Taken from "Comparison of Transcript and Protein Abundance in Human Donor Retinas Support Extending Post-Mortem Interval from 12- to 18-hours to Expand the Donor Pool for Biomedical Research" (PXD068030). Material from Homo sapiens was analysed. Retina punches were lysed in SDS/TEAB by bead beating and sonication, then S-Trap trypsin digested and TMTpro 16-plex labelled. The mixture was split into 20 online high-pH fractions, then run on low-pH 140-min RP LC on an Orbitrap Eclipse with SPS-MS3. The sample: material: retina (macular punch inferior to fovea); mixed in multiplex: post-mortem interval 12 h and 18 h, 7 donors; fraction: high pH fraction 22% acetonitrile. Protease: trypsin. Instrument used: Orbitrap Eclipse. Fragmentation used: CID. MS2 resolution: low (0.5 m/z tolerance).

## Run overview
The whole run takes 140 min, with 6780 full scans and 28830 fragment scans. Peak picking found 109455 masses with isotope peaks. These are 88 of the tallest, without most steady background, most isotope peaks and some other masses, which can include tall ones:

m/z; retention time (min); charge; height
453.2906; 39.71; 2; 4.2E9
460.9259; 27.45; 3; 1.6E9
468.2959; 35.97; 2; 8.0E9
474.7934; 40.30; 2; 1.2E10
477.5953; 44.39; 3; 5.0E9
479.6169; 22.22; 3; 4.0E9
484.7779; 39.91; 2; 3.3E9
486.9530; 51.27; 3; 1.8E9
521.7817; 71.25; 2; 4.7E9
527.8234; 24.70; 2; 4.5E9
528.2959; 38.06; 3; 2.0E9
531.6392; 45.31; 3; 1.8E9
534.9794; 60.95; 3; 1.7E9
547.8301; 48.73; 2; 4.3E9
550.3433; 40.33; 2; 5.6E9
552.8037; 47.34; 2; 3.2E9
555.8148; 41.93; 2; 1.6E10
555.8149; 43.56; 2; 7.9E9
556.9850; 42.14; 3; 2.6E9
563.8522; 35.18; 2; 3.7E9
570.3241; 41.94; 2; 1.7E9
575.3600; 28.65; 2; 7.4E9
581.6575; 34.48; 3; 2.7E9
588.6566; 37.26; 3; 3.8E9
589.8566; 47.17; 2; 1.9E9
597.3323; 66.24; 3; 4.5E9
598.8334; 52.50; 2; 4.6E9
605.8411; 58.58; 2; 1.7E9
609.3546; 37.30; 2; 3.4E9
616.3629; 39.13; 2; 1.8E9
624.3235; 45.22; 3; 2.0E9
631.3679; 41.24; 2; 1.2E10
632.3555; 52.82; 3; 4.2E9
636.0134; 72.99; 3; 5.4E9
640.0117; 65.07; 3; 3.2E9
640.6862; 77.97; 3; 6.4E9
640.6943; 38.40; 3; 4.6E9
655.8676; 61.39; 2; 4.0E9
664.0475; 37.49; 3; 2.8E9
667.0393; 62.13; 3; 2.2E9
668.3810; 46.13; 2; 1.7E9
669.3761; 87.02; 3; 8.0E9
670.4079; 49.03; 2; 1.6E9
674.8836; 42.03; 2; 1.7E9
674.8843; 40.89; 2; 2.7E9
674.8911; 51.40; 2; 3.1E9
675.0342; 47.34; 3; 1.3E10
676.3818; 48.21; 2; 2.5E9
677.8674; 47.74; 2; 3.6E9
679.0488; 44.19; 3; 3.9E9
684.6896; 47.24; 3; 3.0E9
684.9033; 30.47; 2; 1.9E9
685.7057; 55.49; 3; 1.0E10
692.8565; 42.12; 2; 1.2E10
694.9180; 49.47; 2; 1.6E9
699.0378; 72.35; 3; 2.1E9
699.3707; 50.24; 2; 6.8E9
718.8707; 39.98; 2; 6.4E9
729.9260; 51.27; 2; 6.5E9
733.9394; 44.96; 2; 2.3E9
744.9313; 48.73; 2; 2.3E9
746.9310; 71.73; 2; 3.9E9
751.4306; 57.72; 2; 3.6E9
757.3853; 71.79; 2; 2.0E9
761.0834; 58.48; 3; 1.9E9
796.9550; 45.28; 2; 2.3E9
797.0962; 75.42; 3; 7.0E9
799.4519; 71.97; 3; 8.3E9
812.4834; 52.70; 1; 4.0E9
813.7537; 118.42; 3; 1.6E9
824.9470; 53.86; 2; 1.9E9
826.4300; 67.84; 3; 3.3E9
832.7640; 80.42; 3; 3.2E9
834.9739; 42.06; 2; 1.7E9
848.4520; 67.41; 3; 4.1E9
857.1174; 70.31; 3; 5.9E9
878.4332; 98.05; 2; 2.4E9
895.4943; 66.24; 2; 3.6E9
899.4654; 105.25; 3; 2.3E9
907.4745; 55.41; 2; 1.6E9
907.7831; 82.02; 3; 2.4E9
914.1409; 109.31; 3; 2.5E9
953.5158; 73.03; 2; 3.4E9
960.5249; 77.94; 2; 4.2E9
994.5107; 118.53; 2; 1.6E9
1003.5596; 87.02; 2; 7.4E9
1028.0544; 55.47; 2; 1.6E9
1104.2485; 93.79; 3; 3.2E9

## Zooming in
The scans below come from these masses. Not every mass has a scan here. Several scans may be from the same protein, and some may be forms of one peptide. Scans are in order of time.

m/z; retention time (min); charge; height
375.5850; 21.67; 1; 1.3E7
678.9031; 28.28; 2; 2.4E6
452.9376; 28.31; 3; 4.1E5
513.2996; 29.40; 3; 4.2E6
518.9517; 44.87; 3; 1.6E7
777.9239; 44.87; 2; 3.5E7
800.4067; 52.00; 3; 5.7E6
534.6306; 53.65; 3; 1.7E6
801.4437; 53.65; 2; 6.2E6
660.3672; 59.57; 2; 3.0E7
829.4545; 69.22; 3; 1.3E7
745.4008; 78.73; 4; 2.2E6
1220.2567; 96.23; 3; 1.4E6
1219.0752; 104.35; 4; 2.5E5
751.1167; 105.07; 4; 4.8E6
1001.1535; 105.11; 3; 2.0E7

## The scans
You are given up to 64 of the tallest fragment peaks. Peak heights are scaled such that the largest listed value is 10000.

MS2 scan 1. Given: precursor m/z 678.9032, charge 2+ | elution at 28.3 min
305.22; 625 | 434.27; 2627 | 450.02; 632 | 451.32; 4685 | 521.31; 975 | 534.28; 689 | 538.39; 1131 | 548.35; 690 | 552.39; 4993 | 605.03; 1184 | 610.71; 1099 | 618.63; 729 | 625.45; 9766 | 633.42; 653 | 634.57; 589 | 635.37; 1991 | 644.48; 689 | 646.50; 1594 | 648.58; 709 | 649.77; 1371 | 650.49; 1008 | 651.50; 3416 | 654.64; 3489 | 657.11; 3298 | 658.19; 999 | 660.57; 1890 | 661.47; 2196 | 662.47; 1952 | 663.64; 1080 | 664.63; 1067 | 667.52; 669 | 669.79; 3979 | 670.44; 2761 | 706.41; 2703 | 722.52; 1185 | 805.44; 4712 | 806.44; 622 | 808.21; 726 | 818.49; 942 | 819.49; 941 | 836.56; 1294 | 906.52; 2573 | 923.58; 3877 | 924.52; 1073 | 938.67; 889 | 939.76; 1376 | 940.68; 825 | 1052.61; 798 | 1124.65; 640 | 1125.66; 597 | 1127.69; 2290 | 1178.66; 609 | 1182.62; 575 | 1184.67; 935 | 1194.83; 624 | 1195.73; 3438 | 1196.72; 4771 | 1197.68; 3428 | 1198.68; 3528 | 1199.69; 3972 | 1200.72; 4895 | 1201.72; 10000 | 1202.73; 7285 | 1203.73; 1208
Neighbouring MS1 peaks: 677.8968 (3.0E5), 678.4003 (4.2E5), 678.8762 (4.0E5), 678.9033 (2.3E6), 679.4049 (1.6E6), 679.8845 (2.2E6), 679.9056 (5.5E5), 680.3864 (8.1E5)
Peak annotations: 451.32 is y1, 552.39 is y2, 651.50 is y3, 722.52 is y4, 836.56 is y5, 923.58 is y6, 434.27 is b1, 521.31 is b2, 635.37 is b3, 706.41 is b4, 805.44 is b5, 906.52 is b6, 633.42 is y3-H2O, 818.49 is y5-H2O, 669.79 is prec-H2O++, 806.44 is b5 isotope, 924.52 is y6 isotope
Leading candidate: [TMTpro]-ESNAVTK[TMTpro]
Est. probability: 0.99
Alternatives: nothing close

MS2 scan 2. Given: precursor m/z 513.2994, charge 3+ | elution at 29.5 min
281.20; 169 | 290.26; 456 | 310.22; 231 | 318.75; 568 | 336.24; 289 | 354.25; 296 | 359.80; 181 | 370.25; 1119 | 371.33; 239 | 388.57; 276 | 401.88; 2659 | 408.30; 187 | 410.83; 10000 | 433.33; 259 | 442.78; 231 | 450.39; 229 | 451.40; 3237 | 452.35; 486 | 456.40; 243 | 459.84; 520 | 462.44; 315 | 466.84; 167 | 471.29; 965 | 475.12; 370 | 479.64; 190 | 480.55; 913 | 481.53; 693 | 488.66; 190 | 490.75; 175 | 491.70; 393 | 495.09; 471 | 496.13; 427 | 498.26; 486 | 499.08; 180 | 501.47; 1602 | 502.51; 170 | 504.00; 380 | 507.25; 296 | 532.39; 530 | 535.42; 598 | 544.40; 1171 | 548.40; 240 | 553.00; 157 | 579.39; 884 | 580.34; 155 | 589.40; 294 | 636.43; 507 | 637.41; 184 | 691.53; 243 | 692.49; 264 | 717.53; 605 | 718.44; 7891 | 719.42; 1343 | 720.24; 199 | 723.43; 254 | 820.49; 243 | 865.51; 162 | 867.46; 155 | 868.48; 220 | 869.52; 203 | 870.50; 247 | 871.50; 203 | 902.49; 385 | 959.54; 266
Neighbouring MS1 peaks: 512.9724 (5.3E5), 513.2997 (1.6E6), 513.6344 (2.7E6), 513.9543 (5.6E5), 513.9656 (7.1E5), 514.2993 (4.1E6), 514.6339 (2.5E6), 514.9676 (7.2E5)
Peak annotations: 451.40 is y1, 579.39 is y2, 290.26 is y2++, 636.43 is y3, 318.75 is y3++, 723.43 is y4, 820.49 is y5, 410.83 is y5++, 504.00 is y7++, 532.39 is b2, 589.40 is b3, 718.44 is b4, 902.49 is b6, 959.54 is b7, 480.55 is b7++, 401.88 is y5-H2O++, 471.29 is b7-H2O++, 544.40 is b8++ or y8-H2O++, 452.35 is y1 isotope, 580.34 is y2 isotope, 637.41 is y3 isotope, 719.42 is b4 isotope
Leading candidate: [TMTpro]-QVGEPSGQK[TMTpro]
Est. probability: 0.99
Alternatives: nothing close

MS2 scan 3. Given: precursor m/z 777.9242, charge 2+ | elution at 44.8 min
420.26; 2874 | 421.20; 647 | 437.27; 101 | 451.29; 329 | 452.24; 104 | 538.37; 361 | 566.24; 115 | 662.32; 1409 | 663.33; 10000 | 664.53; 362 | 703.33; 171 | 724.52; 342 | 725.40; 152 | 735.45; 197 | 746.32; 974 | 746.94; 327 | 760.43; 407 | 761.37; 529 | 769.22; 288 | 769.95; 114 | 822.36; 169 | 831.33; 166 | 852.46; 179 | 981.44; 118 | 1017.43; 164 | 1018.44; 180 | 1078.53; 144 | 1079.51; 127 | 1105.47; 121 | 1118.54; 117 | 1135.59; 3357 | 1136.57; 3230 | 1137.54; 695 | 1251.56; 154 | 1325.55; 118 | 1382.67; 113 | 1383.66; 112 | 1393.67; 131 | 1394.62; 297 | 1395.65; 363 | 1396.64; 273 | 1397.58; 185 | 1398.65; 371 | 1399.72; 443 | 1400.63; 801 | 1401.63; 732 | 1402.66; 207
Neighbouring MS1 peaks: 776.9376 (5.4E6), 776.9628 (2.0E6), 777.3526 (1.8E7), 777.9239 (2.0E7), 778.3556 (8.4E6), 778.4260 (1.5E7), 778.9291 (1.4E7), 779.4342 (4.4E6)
Peak annotations: 451.29 is y1, 538.37 is y2, 724.52 is y3, 1135.59 is y7, 420.26 is b1, 703.33 is b4, 421.20 is b1 isotope, 452.24 is y1 isotope, 725.40 is y3 isotope
Leading candidate: [TMTpro]-N[Deamidated]GPEQWSK[TMTpro]
Est. probability: 0.99
Alternatives: nothing close

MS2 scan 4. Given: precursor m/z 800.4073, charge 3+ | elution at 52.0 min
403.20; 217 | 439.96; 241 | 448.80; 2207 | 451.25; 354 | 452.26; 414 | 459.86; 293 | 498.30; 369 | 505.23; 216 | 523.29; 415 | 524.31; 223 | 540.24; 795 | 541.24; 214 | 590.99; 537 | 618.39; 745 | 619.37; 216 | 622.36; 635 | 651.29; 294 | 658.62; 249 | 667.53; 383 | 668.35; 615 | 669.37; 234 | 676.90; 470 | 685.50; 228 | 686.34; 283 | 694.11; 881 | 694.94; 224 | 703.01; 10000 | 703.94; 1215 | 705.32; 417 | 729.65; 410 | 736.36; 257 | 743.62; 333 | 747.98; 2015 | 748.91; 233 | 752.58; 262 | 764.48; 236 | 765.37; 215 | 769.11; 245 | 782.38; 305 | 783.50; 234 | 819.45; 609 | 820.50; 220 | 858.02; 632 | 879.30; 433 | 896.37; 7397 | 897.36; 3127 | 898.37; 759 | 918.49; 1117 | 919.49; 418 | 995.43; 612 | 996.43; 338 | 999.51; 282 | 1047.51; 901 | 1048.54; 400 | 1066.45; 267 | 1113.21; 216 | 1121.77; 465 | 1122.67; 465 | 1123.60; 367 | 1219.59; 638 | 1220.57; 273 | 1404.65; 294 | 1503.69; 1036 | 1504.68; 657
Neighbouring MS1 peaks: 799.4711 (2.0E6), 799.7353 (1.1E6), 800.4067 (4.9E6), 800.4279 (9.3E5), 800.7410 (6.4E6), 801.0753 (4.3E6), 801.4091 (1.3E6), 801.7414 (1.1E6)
Peak annotations: 403.20 is y3, 540.24 is y4, 896.37 is y7, 448.80 is y7++, 995.43 is y8, 1066.45 is y9, 590.99 is y10++, 676.90 is y12++, 505.23 is b2, 618.39 is b3, 705.32 is b4, 819.45 is b5, 918.49 is b6, 1047.51 is b7, 1219.59 is b9, 1404.65 is b11, 703.01 is b11++, 1503.69 is b12, 651.29 is y5-NH3, 879.30 is y7-NH3, 694.11 is b11-H2O++, 541.24 is y4 isotope, 619.37 is b3 isotope, 820.50 is b5 isotope, 897.36 is y7 isotope, 919.49 is b6 isotope, 996.43 is y8 isotope, 1048.54 is b7 isotope, 1220.57 is b9 isotope, 1504.68 is b12 isotope
Leading candidate: [TMTpro]-SLLSNVEGDNAVPMQHNNR
Est. probability: 0.99
Alternatives: nothing close

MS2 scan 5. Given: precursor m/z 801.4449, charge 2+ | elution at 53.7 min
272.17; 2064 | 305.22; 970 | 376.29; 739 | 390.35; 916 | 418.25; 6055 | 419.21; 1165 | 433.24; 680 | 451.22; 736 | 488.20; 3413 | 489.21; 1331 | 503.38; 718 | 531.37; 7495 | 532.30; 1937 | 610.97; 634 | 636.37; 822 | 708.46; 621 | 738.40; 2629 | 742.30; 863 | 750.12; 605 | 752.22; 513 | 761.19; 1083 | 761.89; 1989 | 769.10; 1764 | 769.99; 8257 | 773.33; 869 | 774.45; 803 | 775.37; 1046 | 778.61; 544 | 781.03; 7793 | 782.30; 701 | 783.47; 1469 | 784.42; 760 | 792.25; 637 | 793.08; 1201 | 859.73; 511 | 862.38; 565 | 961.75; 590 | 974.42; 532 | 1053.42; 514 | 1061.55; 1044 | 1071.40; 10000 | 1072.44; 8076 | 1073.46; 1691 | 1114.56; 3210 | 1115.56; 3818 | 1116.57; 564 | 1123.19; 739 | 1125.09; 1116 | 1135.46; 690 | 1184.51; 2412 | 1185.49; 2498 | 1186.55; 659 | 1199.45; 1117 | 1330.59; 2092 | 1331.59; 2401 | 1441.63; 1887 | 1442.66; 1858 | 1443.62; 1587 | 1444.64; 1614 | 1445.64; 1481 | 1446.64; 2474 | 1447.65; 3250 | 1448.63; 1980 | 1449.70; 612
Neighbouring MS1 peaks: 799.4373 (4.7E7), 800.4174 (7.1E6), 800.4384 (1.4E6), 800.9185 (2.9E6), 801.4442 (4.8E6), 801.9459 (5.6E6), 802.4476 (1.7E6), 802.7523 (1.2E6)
Peak annotations: 272.17 is y2, 488.20 is y4, 974.42 is y9, 1071.40 is y10, 1184.51 is y11, 418.25 is b1, 531.37 is b2, 1114.56 is b8, 1330.59 is b10, 1053.42 is y10-H2O, 390.35 is a1, 503.38 is a2, 419.21 is b1 isotope, 489.21 is y4 isotope, 532.30 is b2 isotope, 1072.44 is y10 isotope
Leading candidate: [TMTpro]-LIPGSNLDSEPR
Est. probability: 0.90
Alternatives: nothing close

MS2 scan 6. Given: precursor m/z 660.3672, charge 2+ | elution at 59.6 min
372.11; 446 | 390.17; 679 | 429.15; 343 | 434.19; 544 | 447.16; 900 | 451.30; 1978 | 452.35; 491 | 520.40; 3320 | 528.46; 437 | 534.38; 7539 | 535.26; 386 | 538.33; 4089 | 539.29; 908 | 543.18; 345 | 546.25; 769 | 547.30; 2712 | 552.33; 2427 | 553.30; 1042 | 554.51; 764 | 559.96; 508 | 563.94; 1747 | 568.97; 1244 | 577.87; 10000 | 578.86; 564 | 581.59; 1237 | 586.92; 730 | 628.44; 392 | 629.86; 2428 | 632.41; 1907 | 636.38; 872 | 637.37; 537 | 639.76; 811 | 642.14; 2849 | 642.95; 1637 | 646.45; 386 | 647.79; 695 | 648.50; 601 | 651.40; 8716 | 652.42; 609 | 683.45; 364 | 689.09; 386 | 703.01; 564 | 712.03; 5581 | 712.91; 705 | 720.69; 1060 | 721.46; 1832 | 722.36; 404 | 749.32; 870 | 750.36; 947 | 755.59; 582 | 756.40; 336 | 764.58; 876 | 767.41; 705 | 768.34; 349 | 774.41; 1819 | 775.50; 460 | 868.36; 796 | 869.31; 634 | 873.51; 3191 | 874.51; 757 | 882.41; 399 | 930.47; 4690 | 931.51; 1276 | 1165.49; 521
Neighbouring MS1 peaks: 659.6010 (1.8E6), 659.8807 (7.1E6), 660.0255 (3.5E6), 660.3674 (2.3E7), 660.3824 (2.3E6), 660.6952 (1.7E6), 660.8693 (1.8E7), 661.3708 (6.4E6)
Peak annotations: 390.17 is y3, 447.16 is y4, 546.25 is y5, 434.19 is b1, 547.30 is b2, 774.41 is b4, 873.51 is b5, 930.47 is b6, 534.38 is b7++, 577.87 is b8++, 372.11 is y3-H2O, 429.15 is y4-H2O, 868.36 is y8-H2O, 632.41 is a3, 642.14 is y6-H2O or b3-H2O, 651.40 is prec-H2O++, 775.50 is b4 isotope, 874.51 is b5 isotope, 931.51 is b6 isotope
Leading candidate: [TMTpro]-EIINVGHSF
Est. probability: 0.99
Alternatives: nothing close

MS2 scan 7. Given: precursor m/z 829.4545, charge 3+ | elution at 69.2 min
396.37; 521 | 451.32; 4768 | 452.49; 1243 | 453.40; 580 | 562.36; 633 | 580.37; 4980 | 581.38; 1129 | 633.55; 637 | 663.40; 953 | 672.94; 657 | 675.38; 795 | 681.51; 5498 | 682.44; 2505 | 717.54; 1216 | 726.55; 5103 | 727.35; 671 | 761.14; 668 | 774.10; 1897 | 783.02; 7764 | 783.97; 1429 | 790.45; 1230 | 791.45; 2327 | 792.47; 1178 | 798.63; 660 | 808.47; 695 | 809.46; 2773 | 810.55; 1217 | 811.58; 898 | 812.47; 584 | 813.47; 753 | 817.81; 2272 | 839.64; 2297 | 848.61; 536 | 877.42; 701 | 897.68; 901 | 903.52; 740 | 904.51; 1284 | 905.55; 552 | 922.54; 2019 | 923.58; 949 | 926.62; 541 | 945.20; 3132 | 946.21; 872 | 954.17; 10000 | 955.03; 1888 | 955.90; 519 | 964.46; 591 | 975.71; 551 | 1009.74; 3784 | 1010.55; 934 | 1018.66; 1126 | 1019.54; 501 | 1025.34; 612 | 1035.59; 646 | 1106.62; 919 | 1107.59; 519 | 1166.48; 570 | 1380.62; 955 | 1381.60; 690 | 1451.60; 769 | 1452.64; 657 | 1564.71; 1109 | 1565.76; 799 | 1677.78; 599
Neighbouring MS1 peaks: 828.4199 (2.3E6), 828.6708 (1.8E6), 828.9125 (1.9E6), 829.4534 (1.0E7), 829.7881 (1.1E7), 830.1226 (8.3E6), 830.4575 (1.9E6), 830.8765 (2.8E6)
Peak annotations: 451.32 is y1, 580.37 is y2, 681.51 is y3, 809.46 is y4, 922.54 is y5, 1035.59 is y6, 1106.62 is y7, 675.38 is b3, 790.45 is b4, 877.42 is b5, 964.46 is b6, 1166.48 is b8, 1380.62 is b10, 1451.60 is b11, 726.55 is b11++, 1564.71 is b12, 783.02 is b12++, 1677.78 is b13, 839.64 is b13++, 903.52 is b14++, 954.17 is b15++, 663.40 is y3-H2O, 791.45 is y4-H2O, 904.51 is y5-H2O, 897.68 is y14-H2O++, 717.54 is b11-H2O++, 774.10 is b12-H2O++, 945.20 is b15-H2O++, 1009.74 is b16-H2O++, 1018.66 is b16++ or y6-NH3, 452.49 is y1 isotope, 581.38 is y2 isotope, 682.44 is y3 isotope, 810.55 is y4 isotope, 923.58 is y5 isotope, 1107.59 is y7 isotope, 1381.60 is b10 isotope, 1452.64 is b11 isotope, 1565.76 is b12 isotope
Leading candidate: [TMTpro]-EQLDSSN[Deamidated]STIAILQTEK[TMTpro]
Est. probability: 0.95
Alternatives: nothing close

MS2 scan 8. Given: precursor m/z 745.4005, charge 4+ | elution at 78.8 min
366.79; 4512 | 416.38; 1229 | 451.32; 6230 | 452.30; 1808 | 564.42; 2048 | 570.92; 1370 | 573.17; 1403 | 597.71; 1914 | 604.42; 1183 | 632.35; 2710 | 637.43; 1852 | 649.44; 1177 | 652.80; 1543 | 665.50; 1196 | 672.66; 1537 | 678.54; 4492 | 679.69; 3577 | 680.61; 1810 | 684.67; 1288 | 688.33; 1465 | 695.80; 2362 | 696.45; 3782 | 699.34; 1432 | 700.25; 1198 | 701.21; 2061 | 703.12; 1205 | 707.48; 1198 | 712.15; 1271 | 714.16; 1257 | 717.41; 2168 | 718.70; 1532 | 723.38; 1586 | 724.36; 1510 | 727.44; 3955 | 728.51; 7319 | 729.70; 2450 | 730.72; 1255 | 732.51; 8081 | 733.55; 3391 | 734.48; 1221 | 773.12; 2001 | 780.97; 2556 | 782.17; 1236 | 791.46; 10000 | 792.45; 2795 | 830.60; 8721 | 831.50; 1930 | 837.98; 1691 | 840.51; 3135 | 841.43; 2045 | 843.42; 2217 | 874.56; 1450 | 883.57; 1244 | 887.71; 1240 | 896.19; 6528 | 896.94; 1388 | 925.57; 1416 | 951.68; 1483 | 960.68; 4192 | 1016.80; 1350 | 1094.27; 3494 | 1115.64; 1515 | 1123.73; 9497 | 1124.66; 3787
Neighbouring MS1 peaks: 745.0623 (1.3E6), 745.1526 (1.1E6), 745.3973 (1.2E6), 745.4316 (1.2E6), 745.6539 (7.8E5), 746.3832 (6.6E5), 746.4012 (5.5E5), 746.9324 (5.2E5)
Peak annotations: 451.32 is y1, 564.42 is y2, 732.51 is y4, 366.79 is y4++, 416.38 is y5++, 1094.27 is y17++, 678.54 is b3, 791.46 is b4, 780.97 is b11++, 1123.73 is b17++, 452.30 is y1 isotope, 733.55 is y4 isotope, 792.45 is b4 isotope
Leading candidate: [TMTpro]-NVC[Carbamidomethyl]LPPEM[Oxidation]EVALTEDQVPALK[TMTpro] via the M+1 peak
Est. probability: 0.40
Alternatives: [TMTpro]-N[Deamidated]VC[Carbamidomethyl]LPPEM[Oxidation]EVALTEDQVPALK[TMTpro], 0.20; [TMTpro]-NVC[Carbamidomethyl]LP[Oxidation]PEMEVALTEDQVPALK[TMTpro] via the M+1 peak, 0.10; [TMTpro]-NVC[Carbamidomethyl]LPP[Oxidation]EMEVALTEDQVPALK[TMTpro] via the M+1 peak, 0.05; something unlisted, 0.25

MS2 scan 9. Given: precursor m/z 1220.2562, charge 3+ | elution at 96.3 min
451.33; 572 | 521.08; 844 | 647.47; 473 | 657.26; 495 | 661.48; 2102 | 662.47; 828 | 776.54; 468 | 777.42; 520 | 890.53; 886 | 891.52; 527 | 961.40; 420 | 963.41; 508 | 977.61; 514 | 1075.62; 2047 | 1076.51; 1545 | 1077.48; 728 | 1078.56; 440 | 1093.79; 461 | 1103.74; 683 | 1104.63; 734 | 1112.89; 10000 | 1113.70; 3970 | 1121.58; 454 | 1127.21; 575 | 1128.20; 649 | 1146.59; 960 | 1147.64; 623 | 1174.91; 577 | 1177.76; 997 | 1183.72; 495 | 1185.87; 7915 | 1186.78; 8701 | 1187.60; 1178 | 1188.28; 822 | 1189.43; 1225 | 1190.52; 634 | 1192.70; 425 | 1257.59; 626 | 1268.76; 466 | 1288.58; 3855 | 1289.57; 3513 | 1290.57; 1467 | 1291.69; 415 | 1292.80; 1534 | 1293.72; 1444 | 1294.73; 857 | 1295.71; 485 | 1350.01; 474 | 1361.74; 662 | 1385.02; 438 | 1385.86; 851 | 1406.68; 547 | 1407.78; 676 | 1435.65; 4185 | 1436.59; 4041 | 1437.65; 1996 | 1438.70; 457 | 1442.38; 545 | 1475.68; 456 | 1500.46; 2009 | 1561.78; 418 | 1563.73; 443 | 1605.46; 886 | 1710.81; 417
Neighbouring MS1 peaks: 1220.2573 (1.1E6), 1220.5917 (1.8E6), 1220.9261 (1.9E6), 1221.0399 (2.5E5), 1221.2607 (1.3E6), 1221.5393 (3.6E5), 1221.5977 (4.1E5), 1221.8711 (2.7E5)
Peak annotations: 451.33 is y1, 661.48 is y3, 776.54 is y4, 890.53 is y5, 1075.62 is y7, 1146.59 is y8, 1293.72 is y9, 647.47 is y9++, 1406.68 is y10, 1112.89 is y19++, 1185.87 is y20++, 1350.01 is y23++, 961.40 is b8, 1189.43 is b10, 1288.58 is b11, 1435.65 is b12, 1127.21 is b21++, 1183.72 is b22++, 1103.74 is y19-H2O++, 662.47 is y3 isotope, 891.52 is y5 isotope, 1147.64 is y8 isotope, 1190.52 is b10 isotope, 1289.57 is b11 isotope, 1294.73 is y9 isotope, 1436.59 is b12 isotope
Leading candidate: MYHDDDLADLVFPSSATADTSIFAGQNDPLK[TMTpro]
Est. probability: 0.99
Alternatives: nothing close

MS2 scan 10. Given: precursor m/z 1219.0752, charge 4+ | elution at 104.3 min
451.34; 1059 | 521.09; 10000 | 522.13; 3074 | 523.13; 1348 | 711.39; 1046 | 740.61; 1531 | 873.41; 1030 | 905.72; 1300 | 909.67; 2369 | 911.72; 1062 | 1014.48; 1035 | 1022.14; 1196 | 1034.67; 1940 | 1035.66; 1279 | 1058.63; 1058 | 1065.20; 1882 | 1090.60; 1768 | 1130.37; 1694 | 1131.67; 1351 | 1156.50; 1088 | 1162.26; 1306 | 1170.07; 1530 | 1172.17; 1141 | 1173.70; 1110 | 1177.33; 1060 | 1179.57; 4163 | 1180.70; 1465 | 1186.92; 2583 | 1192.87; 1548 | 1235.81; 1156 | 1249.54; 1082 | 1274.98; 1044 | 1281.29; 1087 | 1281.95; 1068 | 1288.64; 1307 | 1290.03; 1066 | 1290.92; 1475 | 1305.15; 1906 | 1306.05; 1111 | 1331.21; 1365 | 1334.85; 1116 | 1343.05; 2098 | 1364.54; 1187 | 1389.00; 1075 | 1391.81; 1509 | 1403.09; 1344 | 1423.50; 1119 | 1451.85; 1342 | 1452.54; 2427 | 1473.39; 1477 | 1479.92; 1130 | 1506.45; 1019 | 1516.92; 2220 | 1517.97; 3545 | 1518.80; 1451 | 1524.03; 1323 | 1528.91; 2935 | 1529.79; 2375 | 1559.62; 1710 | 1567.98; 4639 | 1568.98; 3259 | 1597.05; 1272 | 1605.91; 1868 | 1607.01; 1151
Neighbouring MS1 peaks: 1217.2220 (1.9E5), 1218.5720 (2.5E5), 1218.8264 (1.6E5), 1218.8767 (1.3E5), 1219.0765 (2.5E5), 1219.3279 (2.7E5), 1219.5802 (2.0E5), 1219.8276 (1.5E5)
Peak annotations: 451.34 is y1, 1249.54 is y8, 1177.33 is y17++, 1528.91 is y23++, 1090.60 is b6, 1186.92 is b17++, 1517.97 is b22-H2O++
Leading candidate: [TMTpro]-MAYQEYPNSQNWPEDTNFC[Carbamidomethyl]FQPEQ[Deamidated]VVDPIQTDPFK[TMTpro] via the M+1 peak
Est. probability: 0.35
Alternatives: [TMTpro]-MAYQEYPNSQ[Deamidated]NWPEDTNFC[Carbamidomethyl]FQPEQVVDPIQTDPFK[TMTpro] via the M+1 peak, 0.10; something unlisted, 0.55

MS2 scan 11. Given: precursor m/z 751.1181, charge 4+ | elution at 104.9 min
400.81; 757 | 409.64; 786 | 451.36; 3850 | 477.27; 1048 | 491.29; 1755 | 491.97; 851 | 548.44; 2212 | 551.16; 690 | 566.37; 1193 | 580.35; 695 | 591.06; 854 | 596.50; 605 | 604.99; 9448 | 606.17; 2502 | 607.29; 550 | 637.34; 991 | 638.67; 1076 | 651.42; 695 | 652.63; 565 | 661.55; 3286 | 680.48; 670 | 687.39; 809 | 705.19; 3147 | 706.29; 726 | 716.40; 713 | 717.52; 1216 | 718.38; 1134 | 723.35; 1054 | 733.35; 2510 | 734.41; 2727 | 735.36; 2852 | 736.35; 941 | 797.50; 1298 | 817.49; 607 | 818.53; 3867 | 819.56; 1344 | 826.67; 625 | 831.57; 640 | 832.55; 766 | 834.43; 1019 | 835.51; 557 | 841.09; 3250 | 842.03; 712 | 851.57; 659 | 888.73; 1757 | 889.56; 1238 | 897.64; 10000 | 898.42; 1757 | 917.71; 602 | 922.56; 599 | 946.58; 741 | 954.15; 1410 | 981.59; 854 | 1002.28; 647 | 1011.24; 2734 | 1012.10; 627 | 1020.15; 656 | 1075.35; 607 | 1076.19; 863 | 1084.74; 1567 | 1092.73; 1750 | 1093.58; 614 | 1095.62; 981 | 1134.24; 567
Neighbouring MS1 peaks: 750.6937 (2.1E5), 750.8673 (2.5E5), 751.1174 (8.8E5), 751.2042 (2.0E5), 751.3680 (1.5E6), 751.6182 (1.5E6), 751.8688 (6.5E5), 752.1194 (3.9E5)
Peak annotations: 477.27 is y4, 735.36 is y6, 834.43 is y7, 797.50 is y13++, 841.09 is y14++, 897.64 is y15++, 954.15 is y16++, 818.53 is b5, 981.59 is b6, 1095.62 is b7, 604.99 is b8++, 661.55 is b9++, 826.67 is b12++, 1020.15 is b15++, 1084.74 is b16++, 1134.24 is b17++, 687.39 is b4-H2O, 705.19 is b4 or b10++, 1011.24 is y17++ or b15-H2O++, 1092.73 is y18++ or y9, 736.35 is y6 isotope, 819.56 is b5 isotope, 835.51 is y7 isotope
Leading candidate: [TMTpro]-ALDTLYNIISNEEEEEVEENSTR
Est. probability: 0.99
Alternatives: nothing close

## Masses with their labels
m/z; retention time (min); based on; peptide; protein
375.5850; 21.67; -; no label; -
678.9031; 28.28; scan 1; [TMTpro]-ESNAVTK[TMTpro]; MAP4
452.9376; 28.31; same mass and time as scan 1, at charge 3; [TMTpro]-ESNAVTK[TMTpro]; MAP4
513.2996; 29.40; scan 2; [TMTpro]-QVGEPSGQK[TMTpro]; NEIL2
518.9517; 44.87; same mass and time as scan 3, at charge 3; [TMTpro]-N[Deamidated]GPEQWSK[TMTpro]; CA1
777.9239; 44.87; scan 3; [TMTpro]-N[Deamidated]GPEQWSK[TMTpro]; CA1
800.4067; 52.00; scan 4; [TMTpro]-SLLSNVEGDNAVPMQHNNR; CA1
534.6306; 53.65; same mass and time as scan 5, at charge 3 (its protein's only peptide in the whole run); [TMTpro]-LIPGSNLDSEPR; GOLM2 (rests on one peptide)
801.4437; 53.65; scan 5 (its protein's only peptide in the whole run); [TMTpro]-LIPGSNLDSEPR; GOLM2 (rests on one peptide)
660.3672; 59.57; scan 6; [TMTpro]-EIINVGHSF; CA1
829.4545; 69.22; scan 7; [TMTpro]-EQLDSSN[Deamidated]STIAILQTEK[TMTpro]; USO1
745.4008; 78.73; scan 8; [TMTpro]-NVC[Carbamidomethyl]LPPEM[Oxidation]EVALTEDQVPALK[TMTpro] via the M+1 peak (only a guess); MAP4, if the peptide is right
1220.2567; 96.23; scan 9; MYHDDDLADLVFPSSATADTSIFAGQNDPLK[TMTpro]; MAP4
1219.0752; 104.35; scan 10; [TMTpro]-MAYQEYPNSQNWPEDTNFC[Carbamidomethyl]FQPEQ[Deamidated]VVDPIQTDPFK[TMTpro] via the M+1 peak (only a guess); MAP4, if the peptide is right
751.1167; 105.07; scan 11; [TMTpro]-ALDTLYNIISNEEEEEVEENSTR; USO1
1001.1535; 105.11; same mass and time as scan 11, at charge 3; [TMTpro]-ALDTLYNIISNEEEEEVEENSTR; USO1

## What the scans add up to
- Scans 1 and 9: 2 peptides of Microtubule-associated protein 4 (MAP4, P27816). These scans cover residues 143-173 and 970-976 of its 1152 residues. Scans 8 and 10 may belong here too.
- Scans 3, 4 and 6: 3 peptides of Carbonic anhydrase 1 (CA1, P00915). These scans cover residues 12-19, 59-67 and 229-247 of its 261 residues.
- Scans 7 and 11: 2 peptides of General vesicular transport factor p115 (USO1, O60763). These scans cover residues 82-104 and 876-892 of its 962 residues.